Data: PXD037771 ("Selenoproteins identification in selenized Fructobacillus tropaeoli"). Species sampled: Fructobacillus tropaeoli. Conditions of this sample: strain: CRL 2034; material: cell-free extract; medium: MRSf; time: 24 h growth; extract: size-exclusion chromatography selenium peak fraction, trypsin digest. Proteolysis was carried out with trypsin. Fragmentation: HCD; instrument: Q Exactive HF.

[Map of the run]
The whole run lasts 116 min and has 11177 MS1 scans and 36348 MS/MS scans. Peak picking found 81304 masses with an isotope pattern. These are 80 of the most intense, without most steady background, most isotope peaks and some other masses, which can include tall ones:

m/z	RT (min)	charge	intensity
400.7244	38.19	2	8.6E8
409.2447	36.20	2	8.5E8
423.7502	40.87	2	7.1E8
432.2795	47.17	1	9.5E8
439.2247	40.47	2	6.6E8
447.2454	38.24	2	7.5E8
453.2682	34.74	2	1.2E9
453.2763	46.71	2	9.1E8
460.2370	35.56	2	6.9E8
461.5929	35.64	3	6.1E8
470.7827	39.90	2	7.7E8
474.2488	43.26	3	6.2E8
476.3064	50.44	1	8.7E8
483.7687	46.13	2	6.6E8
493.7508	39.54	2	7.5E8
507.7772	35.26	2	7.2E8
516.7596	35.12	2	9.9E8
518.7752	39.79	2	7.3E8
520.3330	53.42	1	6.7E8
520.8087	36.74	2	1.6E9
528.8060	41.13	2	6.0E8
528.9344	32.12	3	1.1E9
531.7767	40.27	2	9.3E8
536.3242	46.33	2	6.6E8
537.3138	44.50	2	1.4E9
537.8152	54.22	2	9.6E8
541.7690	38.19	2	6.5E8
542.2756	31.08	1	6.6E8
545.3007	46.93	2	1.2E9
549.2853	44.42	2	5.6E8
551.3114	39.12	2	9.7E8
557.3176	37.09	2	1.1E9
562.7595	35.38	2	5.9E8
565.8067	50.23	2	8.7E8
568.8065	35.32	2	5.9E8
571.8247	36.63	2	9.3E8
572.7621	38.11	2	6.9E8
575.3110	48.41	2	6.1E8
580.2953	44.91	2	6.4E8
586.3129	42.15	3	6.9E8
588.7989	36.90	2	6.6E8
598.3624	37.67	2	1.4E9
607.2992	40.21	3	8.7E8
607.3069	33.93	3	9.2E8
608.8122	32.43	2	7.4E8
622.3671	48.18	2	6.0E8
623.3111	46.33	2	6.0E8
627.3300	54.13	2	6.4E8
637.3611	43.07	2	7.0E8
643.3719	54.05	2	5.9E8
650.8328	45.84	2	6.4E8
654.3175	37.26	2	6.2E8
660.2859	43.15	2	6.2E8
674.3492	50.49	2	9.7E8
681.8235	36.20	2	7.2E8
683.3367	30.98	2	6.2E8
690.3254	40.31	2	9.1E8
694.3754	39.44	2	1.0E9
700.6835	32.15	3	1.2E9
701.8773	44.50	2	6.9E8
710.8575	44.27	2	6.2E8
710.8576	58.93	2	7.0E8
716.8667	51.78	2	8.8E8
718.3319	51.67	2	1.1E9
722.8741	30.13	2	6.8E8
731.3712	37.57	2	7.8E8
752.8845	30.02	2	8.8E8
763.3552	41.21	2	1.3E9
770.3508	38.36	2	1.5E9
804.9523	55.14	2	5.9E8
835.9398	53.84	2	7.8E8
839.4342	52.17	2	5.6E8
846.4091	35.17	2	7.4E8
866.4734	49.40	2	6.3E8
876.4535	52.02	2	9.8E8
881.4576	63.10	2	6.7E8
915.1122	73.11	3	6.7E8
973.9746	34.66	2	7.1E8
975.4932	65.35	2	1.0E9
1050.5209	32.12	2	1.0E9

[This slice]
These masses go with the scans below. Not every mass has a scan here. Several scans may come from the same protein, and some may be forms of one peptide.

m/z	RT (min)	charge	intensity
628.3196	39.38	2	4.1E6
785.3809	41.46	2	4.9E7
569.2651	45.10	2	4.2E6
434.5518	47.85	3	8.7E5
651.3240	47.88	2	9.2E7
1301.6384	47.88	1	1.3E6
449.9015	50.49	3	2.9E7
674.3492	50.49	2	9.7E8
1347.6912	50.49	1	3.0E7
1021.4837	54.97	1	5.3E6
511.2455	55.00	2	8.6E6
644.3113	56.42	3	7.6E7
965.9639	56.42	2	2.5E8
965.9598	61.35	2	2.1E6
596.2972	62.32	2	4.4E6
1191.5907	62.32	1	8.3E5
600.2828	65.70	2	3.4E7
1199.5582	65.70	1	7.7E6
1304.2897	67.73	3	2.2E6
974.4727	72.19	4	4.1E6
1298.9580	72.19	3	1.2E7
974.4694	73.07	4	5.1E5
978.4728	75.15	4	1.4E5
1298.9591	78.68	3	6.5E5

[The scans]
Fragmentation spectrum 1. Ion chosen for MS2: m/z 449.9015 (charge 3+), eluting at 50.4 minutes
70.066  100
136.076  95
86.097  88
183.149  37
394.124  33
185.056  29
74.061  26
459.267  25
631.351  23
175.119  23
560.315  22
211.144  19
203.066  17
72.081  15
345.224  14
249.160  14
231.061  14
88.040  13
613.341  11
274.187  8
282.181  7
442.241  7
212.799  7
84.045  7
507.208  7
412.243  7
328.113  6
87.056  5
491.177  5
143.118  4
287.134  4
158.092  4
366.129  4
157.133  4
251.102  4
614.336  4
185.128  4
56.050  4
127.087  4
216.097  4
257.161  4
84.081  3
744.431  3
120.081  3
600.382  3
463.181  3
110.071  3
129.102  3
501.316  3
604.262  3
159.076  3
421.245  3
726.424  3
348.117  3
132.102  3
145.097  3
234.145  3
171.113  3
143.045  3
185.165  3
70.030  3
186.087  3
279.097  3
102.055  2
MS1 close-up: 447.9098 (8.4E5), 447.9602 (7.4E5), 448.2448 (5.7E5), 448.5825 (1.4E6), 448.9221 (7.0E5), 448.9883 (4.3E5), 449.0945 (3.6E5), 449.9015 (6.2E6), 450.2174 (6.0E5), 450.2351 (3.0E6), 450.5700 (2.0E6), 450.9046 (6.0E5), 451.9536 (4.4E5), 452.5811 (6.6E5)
Proposed sequence: DDYIPLATNAVR (99%)
Peak annotations: 70.066 (P immonium) | 136.076 (Y immonium) | 86.097 (L/I immonium) | 183.149 (internal IP-CO) | 394.124 (b3+) | 74.061 (T immonium) | 459.267 (y4+) | 631.351 (y6+) | 175.119 (y1+) | 560.315 (y5+) | 211.144 (internal IP) | 203.066 (a2+) | 72.081 (V immonium) | 345.224 (y3+) | 231.061 (b2+) | 88.040 (a1+) | 613.341 (y6-H2O+) | 274.187 (y2+) | 282.181 (internal PLA) | 442.241 (y4-NH3+) | 507.208 (b4+) | 412.243 (y8-H2O++) | 87.056 (N immonium) | 143.118 (internal AV-CO) | 287.134 (internal ATN) | 158.092 (y1-NH3+) | 366.129 (a3+) | 157.133 (internal LA-CO) | 251.102 (internal DY-CO) | 185.128 (internal LA) | 216.097 (internal TN) | 257.161 (y2-NH3+) | 744.431 (y7+) | 604.262 (b5+) | 421.245 (y8++) | 726.424 (y7-H2O+) | 171.113 (internal AV) | 186.087 (internal NA) | 279.097 (internal DY)

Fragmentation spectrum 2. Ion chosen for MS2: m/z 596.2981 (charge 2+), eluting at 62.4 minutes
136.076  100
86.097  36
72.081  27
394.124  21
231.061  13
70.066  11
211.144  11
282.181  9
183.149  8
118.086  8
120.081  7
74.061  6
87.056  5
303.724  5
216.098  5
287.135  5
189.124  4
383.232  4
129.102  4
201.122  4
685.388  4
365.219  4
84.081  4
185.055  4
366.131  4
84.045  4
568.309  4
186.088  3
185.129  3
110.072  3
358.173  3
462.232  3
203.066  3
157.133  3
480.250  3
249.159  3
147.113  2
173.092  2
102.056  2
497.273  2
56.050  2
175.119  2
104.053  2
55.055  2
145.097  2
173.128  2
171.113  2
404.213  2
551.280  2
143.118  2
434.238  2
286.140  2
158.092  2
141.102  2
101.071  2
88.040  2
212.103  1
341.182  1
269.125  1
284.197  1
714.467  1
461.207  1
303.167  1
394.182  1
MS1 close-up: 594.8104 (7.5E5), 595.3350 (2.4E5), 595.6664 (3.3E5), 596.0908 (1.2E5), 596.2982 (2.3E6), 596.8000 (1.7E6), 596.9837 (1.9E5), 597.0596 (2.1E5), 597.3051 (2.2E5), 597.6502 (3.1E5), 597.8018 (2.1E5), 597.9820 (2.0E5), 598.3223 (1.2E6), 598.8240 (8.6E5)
Against scan 1, this peptide measures about 156.10 Da lighter. Shared peaks include that scan's b2+ and b3+. Shifted by that mass: that scan's y2+ to 118.086 (y1+ here), y3+ to 189.124 (y2+ here), y4+ to 303.167 (y3+ here), y5+ to 404.213 (y4+ here).
Proposed sequence: DDYIPLATNAV (99%)
Peak annotations: 136.076 (Y immonium) | 86.097 (L/I immonium) | 72.081 (V immonium) | 394.124 (b3+) | 231.061 (b2+) | 70.066 (P immonium) | 211.144 (internal IP) | 282.181 (internal PLA) | 183.149 (internal IP-CO) | 118.086 (y1+) | 74.061 (T immonium) | 87.056 (N immonium) | 216.098 (internal TN) | 287.135 (internal ATN) | 189.124 (y2+) | 685.388 (y7+) | 366.131 (a3+) | 568.309 (internal PLATNA) | 186.088 (internal NA) | 185.129 (internal LA) | 358.173 (internal ATNA) | 203.066 (a2+) | 157.133 (internal LA-CO) | 173.092 (internal AT) | 497.273 (internal PLATN) | 145.097 (internal AT-CO) | 171.113 (y2-H2O+) | 404.213 (y4+) | 286.140 (y3-NH3+) | 158.092 (internal NA-CO) | 88.040 (a1+) | 269.125 (internal ATN-H2O) | 303.167 (y3+)

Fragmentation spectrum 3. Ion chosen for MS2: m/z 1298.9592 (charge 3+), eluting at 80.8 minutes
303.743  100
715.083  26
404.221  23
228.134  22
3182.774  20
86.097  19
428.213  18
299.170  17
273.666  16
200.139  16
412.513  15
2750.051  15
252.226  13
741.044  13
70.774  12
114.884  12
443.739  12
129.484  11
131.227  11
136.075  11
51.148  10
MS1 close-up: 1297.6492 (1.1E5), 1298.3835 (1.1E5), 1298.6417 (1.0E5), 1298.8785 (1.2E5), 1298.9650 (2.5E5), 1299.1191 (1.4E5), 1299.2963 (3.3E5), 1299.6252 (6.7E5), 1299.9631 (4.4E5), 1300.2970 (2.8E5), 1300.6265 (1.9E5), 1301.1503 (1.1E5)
Proposed sequence: NIAEPTMAYQGTQATSAVELYEMAYASTGLTVQSAAR (60%); else another sequence or form (40%)
Peak annotations: 404.221 (y4+) | 228.134 (b2+) | 86.097 (L/I immonium) | 428.213 (b4+) | 299.170 (b3+) | 200.139 (a2+) | 136.075 (Y immonium)

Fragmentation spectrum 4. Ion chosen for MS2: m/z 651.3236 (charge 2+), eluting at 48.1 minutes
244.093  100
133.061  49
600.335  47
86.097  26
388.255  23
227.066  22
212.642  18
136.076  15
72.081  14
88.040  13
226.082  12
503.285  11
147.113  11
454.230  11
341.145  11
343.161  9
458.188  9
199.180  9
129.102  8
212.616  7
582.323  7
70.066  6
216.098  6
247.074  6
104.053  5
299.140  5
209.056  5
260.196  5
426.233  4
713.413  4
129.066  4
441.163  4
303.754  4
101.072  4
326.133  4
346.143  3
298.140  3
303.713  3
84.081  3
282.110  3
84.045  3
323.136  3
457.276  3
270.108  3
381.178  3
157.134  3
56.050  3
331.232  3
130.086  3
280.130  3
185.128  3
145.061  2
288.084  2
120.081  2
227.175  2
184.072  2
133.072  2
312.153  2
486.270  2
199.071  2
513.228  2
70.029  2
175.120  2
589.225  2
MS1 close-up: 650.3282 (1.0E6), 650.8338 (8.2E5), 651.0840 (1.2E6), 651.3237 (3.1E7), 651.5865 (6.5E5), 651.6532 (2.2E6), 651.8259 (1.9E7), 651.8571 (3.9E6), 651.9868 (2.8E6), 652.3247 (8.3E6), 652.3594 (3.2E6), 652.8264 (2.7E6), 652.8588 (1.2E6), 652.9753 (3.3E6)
Proposed sequence: DQVDMLPN[+0.9840]GAIK (99%)
Peak annotations: 244.093 (b2+) | 600.335 (y6+) | 86.097 (L/I immonium) | 388.255 (y4+) | 227.066 (b2-NH3+) | 72.081 (V immonium) | 88.040 (a1+) | 226.082 (b2-H2O+) | 503.285 (y5+) | 147.113 (y1+) | 454.230 (internal PN[+0.9840]GAI) | 341.145 (internal PN[+0.9840]GA) | 343.161 (b3+) | 458.188 (b4+) | 129.102 (y1-H2O+) | 70.066 (P immonium) | 216.098 (a2+) | 247.074 (internal DM) | 104.053 (M immonium) | 260.196 (y2+) | 713.413 (y7+) | 129.066 (internal GA) | 441.163 (b4-NH3+) | 101.072 (Q immonium) | 326.133 (b3-NH3+) | 346.143 (internal VDM) | 84.081 (K-NH3 immonium) | 84.045 (Q-NH3 immonium) | 270.108 (internal PN[+0.9840]G) | 157.134 (internal AI-CO) | 331.232 (y3+) | 130.086 (y1-NH3+) | 185.128 (internal AI) | 589.225 (b5+)

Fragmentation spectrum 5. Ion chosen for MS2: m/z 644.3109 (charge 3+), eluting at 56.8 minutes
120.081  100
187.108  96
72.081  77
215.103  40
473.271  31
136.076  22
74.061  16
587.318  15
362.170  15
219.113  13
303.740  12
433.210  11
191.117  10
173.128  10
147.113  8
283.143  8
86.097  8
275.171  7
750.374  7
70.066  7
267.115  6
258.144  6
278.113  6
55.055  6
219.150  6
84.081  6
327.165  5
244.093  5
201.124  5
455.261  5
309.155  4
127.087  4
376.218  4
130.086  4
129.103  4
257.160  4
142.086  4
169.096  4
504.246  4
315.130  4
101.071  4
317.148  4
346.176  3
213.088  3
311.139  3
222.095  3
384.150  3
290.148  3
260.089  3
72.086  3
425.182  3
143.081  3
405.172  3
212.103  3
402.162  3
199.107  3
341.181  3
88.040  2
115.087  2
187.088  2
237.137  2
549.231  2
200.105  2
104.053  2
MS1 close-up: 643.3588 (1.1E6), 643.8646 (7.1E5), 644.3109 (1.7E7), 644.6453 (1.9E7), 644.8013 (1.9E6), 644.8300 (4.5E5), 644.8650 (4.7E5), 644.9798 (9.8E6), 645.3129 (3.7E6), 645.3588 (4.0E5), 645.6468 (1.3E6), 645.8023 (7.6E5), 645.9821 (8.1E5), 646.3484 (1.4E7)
Proposed sequence: DVFAAGDSATVFYNPTQK (99%)
Peak annotations: 120.081 (F immonium) | 187.108 (a2+) | 72.081 (V immonium) | 215.103 (b2+) | 473.271 (y4+) | 136.076 (Y immonium) | 74.061 (y1++) | 587.318 (y5+) | 362.170 (b3+) | 219.113 (internal FA) | 433.210 (b4+) | 191.117 (internal FA-CO) | 173.128 (internal TV-CO) | 147.113 (y1+) | 283.143 (internal FY-CO) | 275.171 (y2+) | 750.374 (y6+) | 70.066 (P immonium) | 258.144 (y2-NH3+) | 278.113 (internal YN) | 84.081 (K-NH3 immonium) | 327.165 (internal PTQ) | 244.093 (internal AGD) | 201.124 (internal TV) | 455.261 (y4-H2O+) | 309.155 (internal PTQ-H2O) | 376.218 (y3+) | 130.086 (y1-NH3+) | 129.103 (y1-H2O+) | 257.160 (y2-H2O+) | 504.246 (b5+) | 315.130 (internal AAGD) | 101.071 (Q immonium) | 311.139 (internal FY) | 290.148 (internal FAA) | 260.089 (internal GDS) | 425.182 (internal FYN) | 143.081 (internal AA) | 212.103 (internal NP) | 199.107 (internal PT) | 88.040 (a1+) | 115.087 (internal AA-CO) | 237.137 (y4++) | 200.105 (internal AAG)

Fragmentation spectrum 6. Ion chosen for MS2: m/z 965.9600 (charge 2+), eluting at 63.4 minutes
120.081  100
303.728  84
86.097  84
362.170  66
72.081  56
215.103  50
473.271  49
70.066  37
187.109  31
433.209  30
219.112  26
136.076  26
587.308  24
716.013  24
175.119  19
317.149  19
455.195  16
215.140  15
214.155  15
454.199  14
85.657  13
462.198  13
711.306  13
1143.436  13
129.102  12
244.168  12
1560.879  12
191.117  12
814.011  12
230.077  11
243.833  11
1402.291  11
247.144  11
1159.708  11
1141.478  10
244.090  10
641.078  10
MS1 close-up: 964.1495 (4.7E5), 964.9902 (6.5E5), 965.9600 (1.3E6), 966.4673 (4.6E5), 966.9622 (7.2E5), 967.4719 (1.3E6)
Same neutral mass as scan 5, at another charge, but 7 min later. Shared peaks include scan 5's b2+, b3+, b4+, y4+ and y5+.
Proposed sequence: DVFAAGDSATVFYNPTQK (90%)
Peak annotations: 120.081 (F immonium) | 362.170 (b3+) | 72.081 (V immonium) | 215.103 (b2+) | 473.271 (y4+) | 70.066 (P immonium) | 187.109 (a2+) | 433.209 (b4+) | 219.112 (internal FA) | 136.076 (Y immonium) | 587.308 (y5+) | 129.102 (y1-H2O+) | 191.117 (internal FA-CO) | 247.144 (internal VF)

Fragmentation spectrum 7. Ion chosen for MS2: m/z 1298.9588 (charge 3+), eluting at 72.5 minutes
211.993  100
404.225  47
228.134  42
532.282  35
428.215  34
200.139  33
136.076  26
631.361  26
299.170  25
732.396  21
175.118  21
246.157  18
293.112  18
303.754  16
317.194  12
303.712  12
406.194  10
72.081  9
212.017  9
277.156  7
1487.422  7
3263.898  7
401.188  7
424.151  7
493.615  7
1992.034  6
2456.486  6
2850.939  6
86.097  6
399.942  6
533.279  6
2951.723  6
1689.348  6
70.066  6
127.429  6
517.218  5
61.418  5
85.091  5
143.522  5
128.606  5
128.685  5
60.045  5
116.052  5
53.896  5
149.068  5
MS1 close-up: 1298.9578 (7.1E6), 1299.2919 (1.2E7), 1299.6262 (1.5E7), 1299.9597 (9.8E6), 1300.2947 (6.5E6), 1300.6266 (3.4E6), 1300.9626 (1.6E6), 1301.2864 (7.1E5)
Proposed sequence: NIAEPTMAYQGTQATSAVELYEMAYASTGLTVQSAAR (90%)
Peak annotations: 404.225 (y4+) | 228.134 (b2+) | 532.282 (y5+) | 428.215 (b4+) | 200.139 (a2+) | 136.076 (Y immonium) | 631.361 (y6+) | 299.170 (b3+) | 732.396 (y7+) | 175.118 (y1+) | 246.157 (y2+) | 293.112 (internal YE) | 317.194 (y3+) | 406.194 (internal ELY) | 72.081 (V immonium) | 277.156 (internal LY) | 401.188 (internal PTMA) | 424.151 (internal YEM) | 86.097 (L/I immonium) | 70.066 (P immonium) | 60.045 (S immonium)

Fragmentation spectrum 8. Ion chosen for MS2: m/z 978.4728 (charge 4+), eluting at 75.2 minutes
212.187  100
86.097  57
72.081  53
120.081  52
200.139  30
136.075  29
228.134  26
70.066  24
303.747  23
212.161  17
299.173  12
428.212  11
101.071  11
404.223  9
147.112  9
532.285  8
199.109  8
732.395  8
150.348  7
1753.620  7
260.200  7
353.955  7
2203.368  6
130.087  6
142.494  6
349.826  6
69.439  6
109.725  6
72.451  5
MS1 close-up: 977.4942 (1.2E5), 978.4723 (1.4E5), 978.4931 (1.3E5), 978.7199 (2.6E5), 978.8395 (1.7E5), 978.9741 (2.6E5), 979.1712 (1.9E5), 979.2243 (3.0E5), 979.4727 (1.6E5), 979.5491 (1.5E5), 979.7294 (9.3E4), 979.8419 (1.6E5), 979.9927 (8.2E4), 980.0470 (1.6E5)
Proposed sequence: NIAEPTM[+15.9949]AYQGTQATSAVELYEMAYASTGLTVQSAAR (30%); else NIAEPTMAYQGTQATSAVELYEM[+15.9949]AYASTGLTVQSAAR (30%); else another sequence or form (40%)
The peaks do not settle the modification site.
Peak annotations (first sequence): 86.097 (L/I immonium) | 72.081 (V immonium) | 200.139 (a2+) | 136.075 (Y immonium) | 228.134 (b2+) | 70.066 (P immonium) | 299.173 (b3+) | 428.212 (b4+) | 101.071 (Q immonium) | 404.223 (y4+) | 532.285 (y5+) | 199.109 (internal PT) | 732.395 (y7+)

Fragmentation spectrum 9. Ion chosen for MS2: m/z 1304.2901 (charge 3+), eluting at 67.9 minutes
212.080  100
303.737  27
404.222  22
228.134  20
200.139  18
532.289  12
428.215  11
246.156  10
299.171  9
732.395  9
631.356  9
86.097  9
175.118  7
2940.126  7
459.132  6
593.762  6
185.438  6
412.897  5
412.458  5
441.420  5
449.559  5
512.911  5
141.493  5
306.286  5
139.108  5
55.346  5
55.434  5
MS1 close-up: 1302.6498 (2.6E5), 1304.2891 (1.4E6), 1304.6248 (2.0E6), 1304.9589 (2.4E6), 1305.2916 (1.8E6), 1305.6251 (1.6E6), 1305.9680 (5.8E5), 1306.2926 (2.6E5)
Compared with scan 7, the neutral mass is about 15.99 Da heavier. Shared peaks include scan 7's b3+, b4+, y1+, y2+, y4+, y5+, y6+ and y7+.
Proposed sequence: NIAEPTMAYQGTQATSAVELYEM[+15.9949]AYASTGLTVQSAAR (50%); else NIAEPTM[+15.9949]AYQGTQATSAVELYEMAYASTGLTVQSAAR (40%)
The peaks do not settle the modification site.
Peak annotations (first sequence): 404.222 (y4+) | 228.134 (b2+) | 200.139 (a2+) | 532.289 (y5+) | 428.215 (b4+) | 246.156 (y2+) | 299.171 (b3+) | 732.395 (y7+) | 631.356 (y6+) | 86.097 (L/I immonium) | 175.118 (y1+)

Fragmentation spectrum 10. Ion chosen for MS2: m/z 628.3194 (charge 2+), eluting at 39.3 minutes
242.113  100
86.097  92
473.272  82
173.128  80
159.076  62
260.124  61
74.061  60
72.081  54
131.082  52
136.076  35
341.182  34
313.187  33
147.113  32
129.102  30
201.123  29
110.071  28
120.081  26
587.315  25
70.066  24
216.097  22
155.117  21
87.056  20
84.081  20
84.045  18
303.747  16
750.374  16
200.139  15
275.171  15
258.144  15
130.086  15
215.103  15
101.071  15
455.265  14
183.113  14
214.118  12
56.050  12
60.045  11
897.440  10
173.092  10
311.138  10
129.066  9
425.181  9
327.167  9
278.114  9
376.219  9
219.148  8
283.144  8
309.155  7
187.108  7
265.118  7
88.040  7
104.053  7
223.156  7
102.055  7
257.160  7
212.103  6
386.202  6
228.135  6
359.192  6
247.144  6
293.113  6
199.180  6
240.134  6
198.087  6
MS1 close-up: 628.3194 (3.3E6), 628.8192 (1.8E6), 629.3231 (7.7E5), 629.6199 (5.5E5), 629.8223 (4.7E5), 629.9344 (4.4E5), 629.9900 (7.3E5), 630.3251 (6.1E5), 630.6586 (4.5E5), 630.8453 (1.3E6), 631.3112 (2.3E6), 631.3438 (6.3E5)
Compared with scan 5, this peptide measures about 675.29 Da lighter. Shared peaks include scan 5's y1+, y2+, y3+, y4+, y5+ and y6+.
Proposed sequence: SATVFYNPTQK (99%)
Peak annotations: 242.113 (b3-H2O+) | 473.272 (y4+) | 173.128 (internal TV-CO) | 159.076 (b2+) | 260.124 (b3+) | 74.061 (T immonium) | 72.081 (V immonium) | 131.082 (a2+) | 136.076 (Y immonium) | 341.182 (b4-H2O+) | 147.113 (y1+) | 129.102 (y1-H2O+) | 201.123 (internal TV) | 120.081 (F immonium) | 587.315 (y5+) | 70.066 (P immonium) | 87.056 (N immonium) | 84.081 (K-NH3 immonium) | 84.045 (Q-NH3 immonium) | 750.374 (y6+) | 275.171 (y2+) | 258.144 (y2-NH3+) | 130.086 (y1-NH3+) | 101.071 (Q immonium) | 455.265 (y4-H2O+) | 183.113 (internal TV-H2O) | 60.045 (a1+) | 897.440 (y7+) | 173.092 (internal AT) | 311.138 (internal FY) | 425.181 (internal FYN) | 327.167 (internal PTQ) | 278.114 (internal YN) | 376.219 (y3+) | 219.148 (internal VF-CO) | 283.144 (internal FY-CO) | 309.155 (internal PTQ-H2O) | 257.160 (y2-H2O+) | 212.103 (internal NP) | 359.192 (b4+) | 247.144 (internal VF)

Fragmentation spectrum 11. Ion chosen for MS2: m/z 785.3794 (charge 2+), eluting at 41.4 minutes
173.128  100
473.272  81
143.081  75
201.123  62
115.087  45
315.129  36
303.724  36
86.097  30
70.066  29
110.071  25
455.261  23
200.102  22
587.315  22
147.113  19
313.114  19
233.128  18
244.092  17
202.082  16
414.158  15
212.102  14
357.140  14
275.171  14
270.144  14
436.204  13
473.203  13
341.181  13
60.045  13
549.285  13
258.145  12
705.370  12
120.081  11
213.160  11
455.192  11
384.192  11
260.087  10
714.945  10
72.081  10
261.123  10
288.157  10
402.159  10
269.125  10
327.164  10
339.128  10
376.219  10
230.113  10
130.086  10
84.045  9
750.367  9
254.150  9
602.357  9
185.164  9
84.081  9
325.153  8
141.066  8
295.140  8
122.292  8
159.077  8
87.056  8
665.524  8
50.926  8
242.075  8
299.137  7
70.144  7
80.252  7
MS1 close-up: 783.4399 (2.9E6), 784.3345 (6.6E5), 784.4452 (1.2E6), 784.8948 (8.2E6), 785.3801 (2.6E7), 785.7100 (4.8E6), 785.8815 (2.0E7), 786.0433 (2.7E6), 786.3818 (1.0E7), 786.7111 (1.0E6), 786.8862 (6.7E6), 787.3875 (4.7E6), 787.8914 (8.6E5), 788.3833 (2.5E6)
Against scan 10, this peptide measures about 314.12 Da heavier. The peaks in common include that scan's y1+, y2+, y3+, y4+ and y5+. Shifted by that mass: scan 10's b2+ to 473.203 (b6+ here).
Proposed sequence: AAGDSATVFYNPTQK (99%)
Peak annotations: 173.128 (internal TV-CO) | 473.272 (y4+) | 143.081 (b2+) | 201.123 (internal TV) | 115.087 (a2+) | 315.129 (b4+) | 70.066 (P immonium) | 455.261 (y4-H2O+) | 200.102 (b3+) | 587.315 (y5+) | 147.113 (y1+) | 244.092 (internal AGD) | 212.102 (internal NP) | 275.171 (y2+) | 473.203 (b6+) | 60.045 (S immonium) | 549.285 (y9++) | 258.145 (y2-NH3+) | 120.081 (F immonium) | 455.192 (b6-H2O+) | 260.087 (internal GDS) | 72.081 (V immonium) | 402.159 (b5+) | 327.164 (internal PTQ) | 376.219 (y3+) | 230.113 (internal TQ) | 130.086 (y1-NH3+) | 84.045 (Q-NH3 immonium) | 84.081 (K-NH3 immonium) | 141.066 (internal SA-H2O) | 159.077 (internal SA) | 87.056 (N immonium) | 242.075 (internal GDS-H2O)

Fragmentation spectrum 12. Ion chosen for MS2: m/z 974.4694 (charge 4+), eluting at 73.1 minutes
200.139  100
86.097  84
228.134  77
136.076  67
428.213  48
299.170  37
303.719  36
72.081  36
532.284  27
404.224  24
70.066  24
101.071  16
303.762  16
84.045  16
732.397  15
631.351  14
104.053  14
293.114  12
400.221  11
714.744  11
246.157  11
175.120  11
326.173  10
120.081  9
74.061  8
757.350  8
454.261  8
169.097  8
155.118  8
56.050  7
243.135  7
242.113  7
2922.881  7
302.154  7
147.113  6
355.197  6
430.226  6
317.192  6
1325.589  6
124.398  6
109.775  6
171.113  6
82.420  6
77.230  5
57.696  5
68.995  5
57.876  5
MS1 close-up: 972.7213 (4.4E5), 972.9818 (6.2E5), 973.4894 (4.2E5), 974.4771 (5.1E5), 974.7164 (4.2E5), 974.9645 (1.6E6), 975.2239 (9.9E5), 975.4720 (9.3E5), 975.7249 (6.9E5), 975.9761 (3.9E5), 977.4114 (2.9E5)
Same neutral mass as scan 7, in a different charge state. Recurring here: that scan's b4+, y1+, y2+, y3+, y4+, y5+, y6+ and y7+.
Proposed sequence: NIAEPTMAYQGTQATSAVELYEMAYASTGLTVQSAAR (90%)
Peak annotations: 200.139 (a2+) | 86.097 (L/I immonium) | 228.134 (b2+) | 136.076 (Y immonium) | 428.213 (b4+) | 299.170 (b3+) | 72.081 (V immonium) | 532.284 (y5+) | 404.224 (y4+) | 70.066 (P immonium) | 101.071 (Q immonium) | 84.045 (E-H2O immonium) | 732.397 (y7+) | 631.351 (y6+) | 104.053 (M immonium) | 293.114 (internal YE) | 400.221 (a4+) | 246.157 (y2+) | 175.120 (y1+) | 74.061 (T immonium) | 757.350 (b7+) | 243.135 (internal EL) | 317.192 (y3+) | 171.113 (internal AV)

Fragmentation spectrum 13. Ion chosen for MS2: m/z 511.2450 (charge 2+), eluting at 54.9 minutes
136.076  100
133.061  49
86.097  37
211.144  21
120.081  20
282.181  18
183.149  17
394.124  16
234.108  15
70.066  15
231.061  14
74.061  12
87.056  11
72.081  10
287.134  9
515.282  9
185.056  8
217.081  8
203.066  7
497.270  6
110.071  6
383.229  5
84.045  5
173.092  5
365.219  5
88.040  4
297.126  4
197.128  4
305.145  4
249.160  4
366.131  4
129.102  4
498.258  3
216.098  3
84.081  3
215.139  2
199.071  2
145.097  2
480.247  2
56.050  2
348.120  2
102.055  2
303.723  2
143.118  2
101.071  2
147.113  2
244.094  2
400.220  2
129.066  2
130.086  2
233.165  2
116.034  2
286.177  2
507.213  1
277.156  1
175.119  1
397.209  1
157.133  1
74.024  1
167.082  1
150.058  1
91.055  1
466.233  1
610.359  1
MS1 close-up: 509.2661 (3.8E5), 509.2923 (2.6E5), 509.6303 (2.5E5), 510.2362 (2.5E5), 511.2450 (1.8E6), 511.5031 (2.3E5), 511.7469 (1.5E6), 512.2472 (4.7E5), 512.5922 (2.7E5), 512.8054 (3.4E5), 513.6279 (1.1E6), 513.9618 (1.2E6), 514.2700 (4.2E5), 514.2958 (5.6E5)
Compared with scan 2, the neutral mass is about 170.11 Da lighter. Recurring here: that scan's b2+ and b3+. Moved by the same mass: scan 2's y3+ to 133.061 (y1+ here), y4+ to 234.108 (y2+ here), y7+ to 515.282 (y5+ here).
Proposed sequence: DDYIPLATN (99%)
Peak annotations: 136.076 (Y immonium) | 133.061 (y1+) | 86.097 (L/I immonium) | 211.144 (internal IP) | 282.181 (internal PLA) | 183.149 (internal IP-CO) | 394.124 (b3+) | 234.108 (y2+) | 70.066 (P immonium) | 231.061 (b2+) | 74.061 (T immonium) | 87.056 (N immonium) | 287.134 (y3-H2O+) | 515.282 (y5+) | 217.081 (y2-NH3+) | 203.066 (a2+) | 497.270 (y5-H2O+) | 383.229 (internal PLAT) | 173.092 (internal AT) | 88.040 (a1+) | 305.145 (y3+) | 249.160 (internal YI-CO) | 366.131 (a3+) | 498.258 (y5-NH3+) | 216.098 (y2-H2O+) | 145.097 (internal AT-CO) | 400.220 (y4-H2O+) | 116.034 (y1-NH3+) | 286.177 (internal LAT) | 507.213 (b4+) | 277.156 (internal YI) | 610.359 (y6-H2O+)

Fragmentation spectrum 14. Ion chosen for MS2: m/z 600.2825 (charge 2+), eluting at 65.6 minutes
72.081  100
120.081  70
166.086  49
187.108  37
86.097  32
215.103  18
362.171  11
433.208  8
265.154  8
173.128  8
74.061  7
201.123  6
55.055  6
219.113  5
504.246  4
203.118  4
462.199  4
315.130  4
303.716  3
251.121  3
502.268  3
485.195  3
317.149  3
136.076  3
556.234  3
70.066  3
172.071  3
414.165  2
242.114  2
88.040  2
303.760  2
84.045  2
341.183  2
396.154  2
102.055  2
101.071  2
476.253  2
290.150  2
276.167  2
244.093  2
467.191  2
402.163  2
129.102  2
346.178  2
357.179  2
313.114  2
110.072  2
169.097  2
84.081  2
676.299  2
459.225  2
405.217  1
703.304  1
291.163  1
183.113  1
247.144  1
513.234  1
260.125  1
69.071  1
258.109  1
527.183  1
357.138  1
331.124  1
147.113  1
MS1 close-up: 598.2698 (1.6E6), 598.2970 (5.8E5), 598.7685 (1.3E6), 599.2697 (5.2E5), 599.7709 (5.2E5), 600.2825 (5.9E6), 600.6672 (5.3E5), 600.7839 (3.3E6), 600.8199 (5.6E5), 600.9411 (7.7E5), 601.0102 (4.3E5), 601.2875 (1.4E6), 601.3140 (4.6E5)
Against scan 6, the neutral mass is about 731.36 Da lighter. Shared peaks include that scan's b2+, b3+ and b4+.
Proposed sequence: DVFAAGDSATVF (99%)
Peak annotations: 72.081 (V immonium) | 120.081 (F immonium) | 166.086 (y1+) | 187.108 (a2+) | 215.103 (b2+) | 362.171 (b3+) | 433.208 (b4+) | 265.154 (y2+) | 173.128 (internal TV-CO) | 74.061 (T immonium) | 201.123 (internal TV) | 219.113 (internal FA) | 504.246 (b5+) | 315.130 (internal AAGD) | 242.114 (internal SAT-H2O) | 88.040 (a1+) | 476.253 (a5+) | 290.150 (internal FAA) | 244.093 (internal AGD) | 676.299 (b7+) | 183.113 (internal TV-H2O) | 247.144 (y2-H2O+) | 260.125 (internal SAT) | 331.124 (internal AGDS)

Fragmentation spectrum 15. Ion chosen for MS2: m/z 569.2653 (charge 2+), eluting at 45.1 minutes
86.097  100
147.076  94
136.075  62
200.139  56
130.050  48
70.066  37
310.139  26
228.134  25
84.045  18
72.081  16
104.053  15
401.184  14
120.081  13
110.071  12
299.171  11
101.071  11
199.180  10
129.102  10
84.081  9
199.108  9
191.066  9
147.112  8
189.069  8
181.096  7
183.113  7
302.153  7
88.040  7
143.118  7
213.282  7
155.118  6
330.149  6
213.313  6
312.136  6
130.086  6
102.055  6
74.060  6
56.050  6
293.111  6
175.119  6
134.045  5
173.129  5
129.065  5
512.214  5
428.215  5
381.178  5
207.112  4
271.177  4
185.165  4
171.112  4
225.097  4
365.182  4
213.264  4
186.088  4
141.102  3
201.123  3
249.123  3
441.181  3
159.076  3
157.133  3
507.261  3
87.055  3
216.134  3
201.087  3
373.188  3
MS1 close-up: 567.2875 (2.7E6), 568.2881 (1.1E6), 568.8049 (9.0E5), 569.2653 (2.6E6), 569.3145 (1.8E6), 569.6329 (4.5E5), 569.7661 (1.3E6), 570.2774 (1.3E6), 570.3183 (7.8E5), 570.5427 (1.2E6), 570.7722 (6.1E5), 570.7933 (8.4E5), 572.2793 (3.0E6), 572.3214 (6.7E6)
Relative to scan 12, the neutral mass is about 2757.33 Da lighter. Recurring here: that scan's b2+, b3+ and b4+.
Proposed sequence: NIAEPTMAYQ (99%)
Peak annotations: 86.097 (L/I immonium) | 147.076 (y1+) | 136.075 (Y immonium) | 200.139 (a2+) | 130.050 (y1-NH3+) | 70.066 (P immonium) | 310.139 (y2+) | 228.134 (b2+) | 84.045 (E-H2O immonium) | 104.053 (M immonium) | 401.184 (internal PTMA) | 299.171 (b3+) | 101.071 (Q immonium) | 199.108 (internal PT) | 181.096 (internal PT-H2O) | 330.149 (internal PTM) | 312.136 (internal PTM-H2O) | 102.055 (E immonium) | 74.060 (T immonium) | 293.111 (y2-NH3+) | 129.065 (y1-H2O+) | 512.214 (y4+) | 428.215 (b4+) | 381.178 (y3+) | 271.177 (a3+) | 171.112 (internal PT-CO) | 87.055 (a1+) | 201.087 (internal AE)

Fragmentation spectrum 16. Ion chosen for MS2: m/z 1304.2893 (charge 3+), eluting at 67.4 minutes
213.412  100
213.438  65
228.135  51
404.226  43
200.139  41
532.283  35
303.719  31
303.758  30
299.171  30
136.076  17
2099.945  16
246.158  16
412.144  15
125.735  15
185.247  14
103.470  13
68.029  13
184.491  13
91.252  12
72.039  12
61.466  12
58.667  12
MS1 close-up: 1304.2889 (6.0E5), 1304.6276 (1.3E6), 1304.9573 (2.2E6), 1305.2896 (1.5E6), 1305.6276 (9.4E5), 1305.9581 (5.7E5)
Proposed sequence: NIAEPTMAYQGTQATSAVELYEM[+15.9949]AYASTGLTVQSAAR (40%); else NIAEPTM[+15.9949]AYQGTQATSAVELYEMAYASTGLTVQSAAR (15%); else another sequence or form (45%)
The peaks do not settle the modification site.
Peak annotations (first sequence): 228.135 (b2+) | 404.226 (y4+) | 200.139 (a2+) | 532.283 (y5+) | 299.171 (b3+) | 136.076 (Y immonium) | 246.158 (y2+)

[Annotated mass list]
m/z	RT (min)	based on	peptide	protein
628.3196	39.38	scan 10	SATVFYNPTQK	Or a related oxidoreductase (FadH2) (A0ABN9YIA0)
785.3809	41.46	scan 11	AAGDSATVFYNPTQK	Or a related oxidoreductase (FadH2) (A0ABN9YIA0)
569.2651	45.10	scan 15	NIAEPTMAYQ	Or a related oxidoreductase (FadH2) (A0ABN9YIA0)
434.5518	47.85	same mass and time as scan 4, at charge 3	DQVDMLPN[+0.9840]GAIK	Or a related oxidoreductase (FadH2) (A0ABN9YIA0)
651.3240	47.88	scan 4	DQVDMLPN[+0.9840]GAIK	Or a related oxidoreductase (FadH2) (A0ABN9YIA0)
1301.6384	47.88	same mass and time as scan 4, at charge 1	DQVDMLPN[+0.9840]GAIK	Or a related oxidoreductase (FadH2) (A0ABN9YIA0)
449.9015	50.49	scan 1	DDYIPLATNAVR	Or a related oxidoreductase (FadH2) (A0ABN9YIA0)
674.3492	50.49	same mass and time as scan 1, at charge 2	DDYIPLATNAVR	Or a related oxidoreductase (FadH2) (A0ABN9YIA0)
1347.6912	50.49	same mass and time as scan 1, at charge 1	DDYIPLATNAVR	Or a related oxidoreductase (FadH2) (A0ABN9YIA0)
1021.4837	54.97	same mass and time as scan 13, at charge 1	DDYIPLATN	Or a related oxidoreductase (FadH2) (A0ABN9YIA0)
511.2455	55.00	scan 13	DDYIPLATN	Or a related oxidoreductase (FadH2) (A0ABN9YIA0)
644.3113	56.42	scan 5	DVFAAGDSATVFYNPTQK	Or a related oxidoreductase (FadH2) (A0ABN9YIA0)
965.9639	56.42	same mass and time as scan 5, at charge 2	DVFAAGDSATVFYNPTQK	Or a related oxidoreductase (FadH2) (A0ABN9YIA0)
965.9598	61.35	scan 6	DVFAAGDSATVFYNPTQK	Or a related oxidoreductase (FadH2) (A0ABN9YIA0)
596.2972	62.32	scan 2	DDYIPLATNAV	Or a related oxidoreductase (FadH2) (A0ABN9YIA0)
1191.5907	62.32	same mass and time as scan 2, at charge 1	DDYIPLATNAV	Or a related oxidoreductase (FadH2) (A0ABN9YIA0)
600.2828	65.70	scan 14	DVFAAGDSATVF	Or a related oxidoreductase (FadH2) (A0ABN9YIA0)
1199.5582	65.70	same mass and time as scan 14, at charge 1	DVFAAGDSATVF	Or a related oxidoreductase (FadH2) (A0ABN9YIA0)
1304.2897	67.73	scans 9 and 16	NIAEPTMAYQGTQATSAVELYEM[+15.9949]AYASTGLTVQSAAR (site uncertain)	Or a related oxidoreductase (FadH2) (A0ABN9YIA0)
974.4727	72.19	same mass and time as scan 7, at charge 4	NIAEPTMAYQGTQATSAVELYEMAYASTGLTVQSAAR	Or a related oxidoreductase (FadH2) (A0ABN9YIA0)
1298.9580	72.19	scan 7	NIAEPTMAYQGTQATSAVELYEMAYASTGLTVQSAAR	Or a related oxidoreductase (FadH2) (A0ABN9YIA0)
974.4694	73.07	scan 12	NIAEPTMAYQGTQATSAVELYEMAYASTGLTVQSAAR	Or a related oxidoreductase (FadH2) (A0ABN9YIA0)
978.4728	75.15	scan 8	NIAEPTM[+15.9949]AYQGTQATSAVELYEMAYASTGLTVQSAAR (only a guess)	Or a related oxidoreductase (FadH2) (A0ABN9YIA0), if the peptide is right
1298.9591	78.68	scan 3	NIAEPTMAYQGTQATSAVELYEMAYASTGLTVQSAAR (uncertain)	Or a related oxidoreductase (FadH2) (A0ABN9YIA0), if the peptide is right

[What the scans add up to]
- Scans 1, 2, 4, 5, 6, 7, 9, 10, 11, 12, 13, 14 and 15: 10 peptides of Or a related oxidoreductase (FadH2) (R53137_KAKDMLNK_00078, A0ABN9YIA0). These scans cover residues 251-262, 273-302 and 310-346 of its 446 residues. Scans 3, 8 and 16 may belong here too.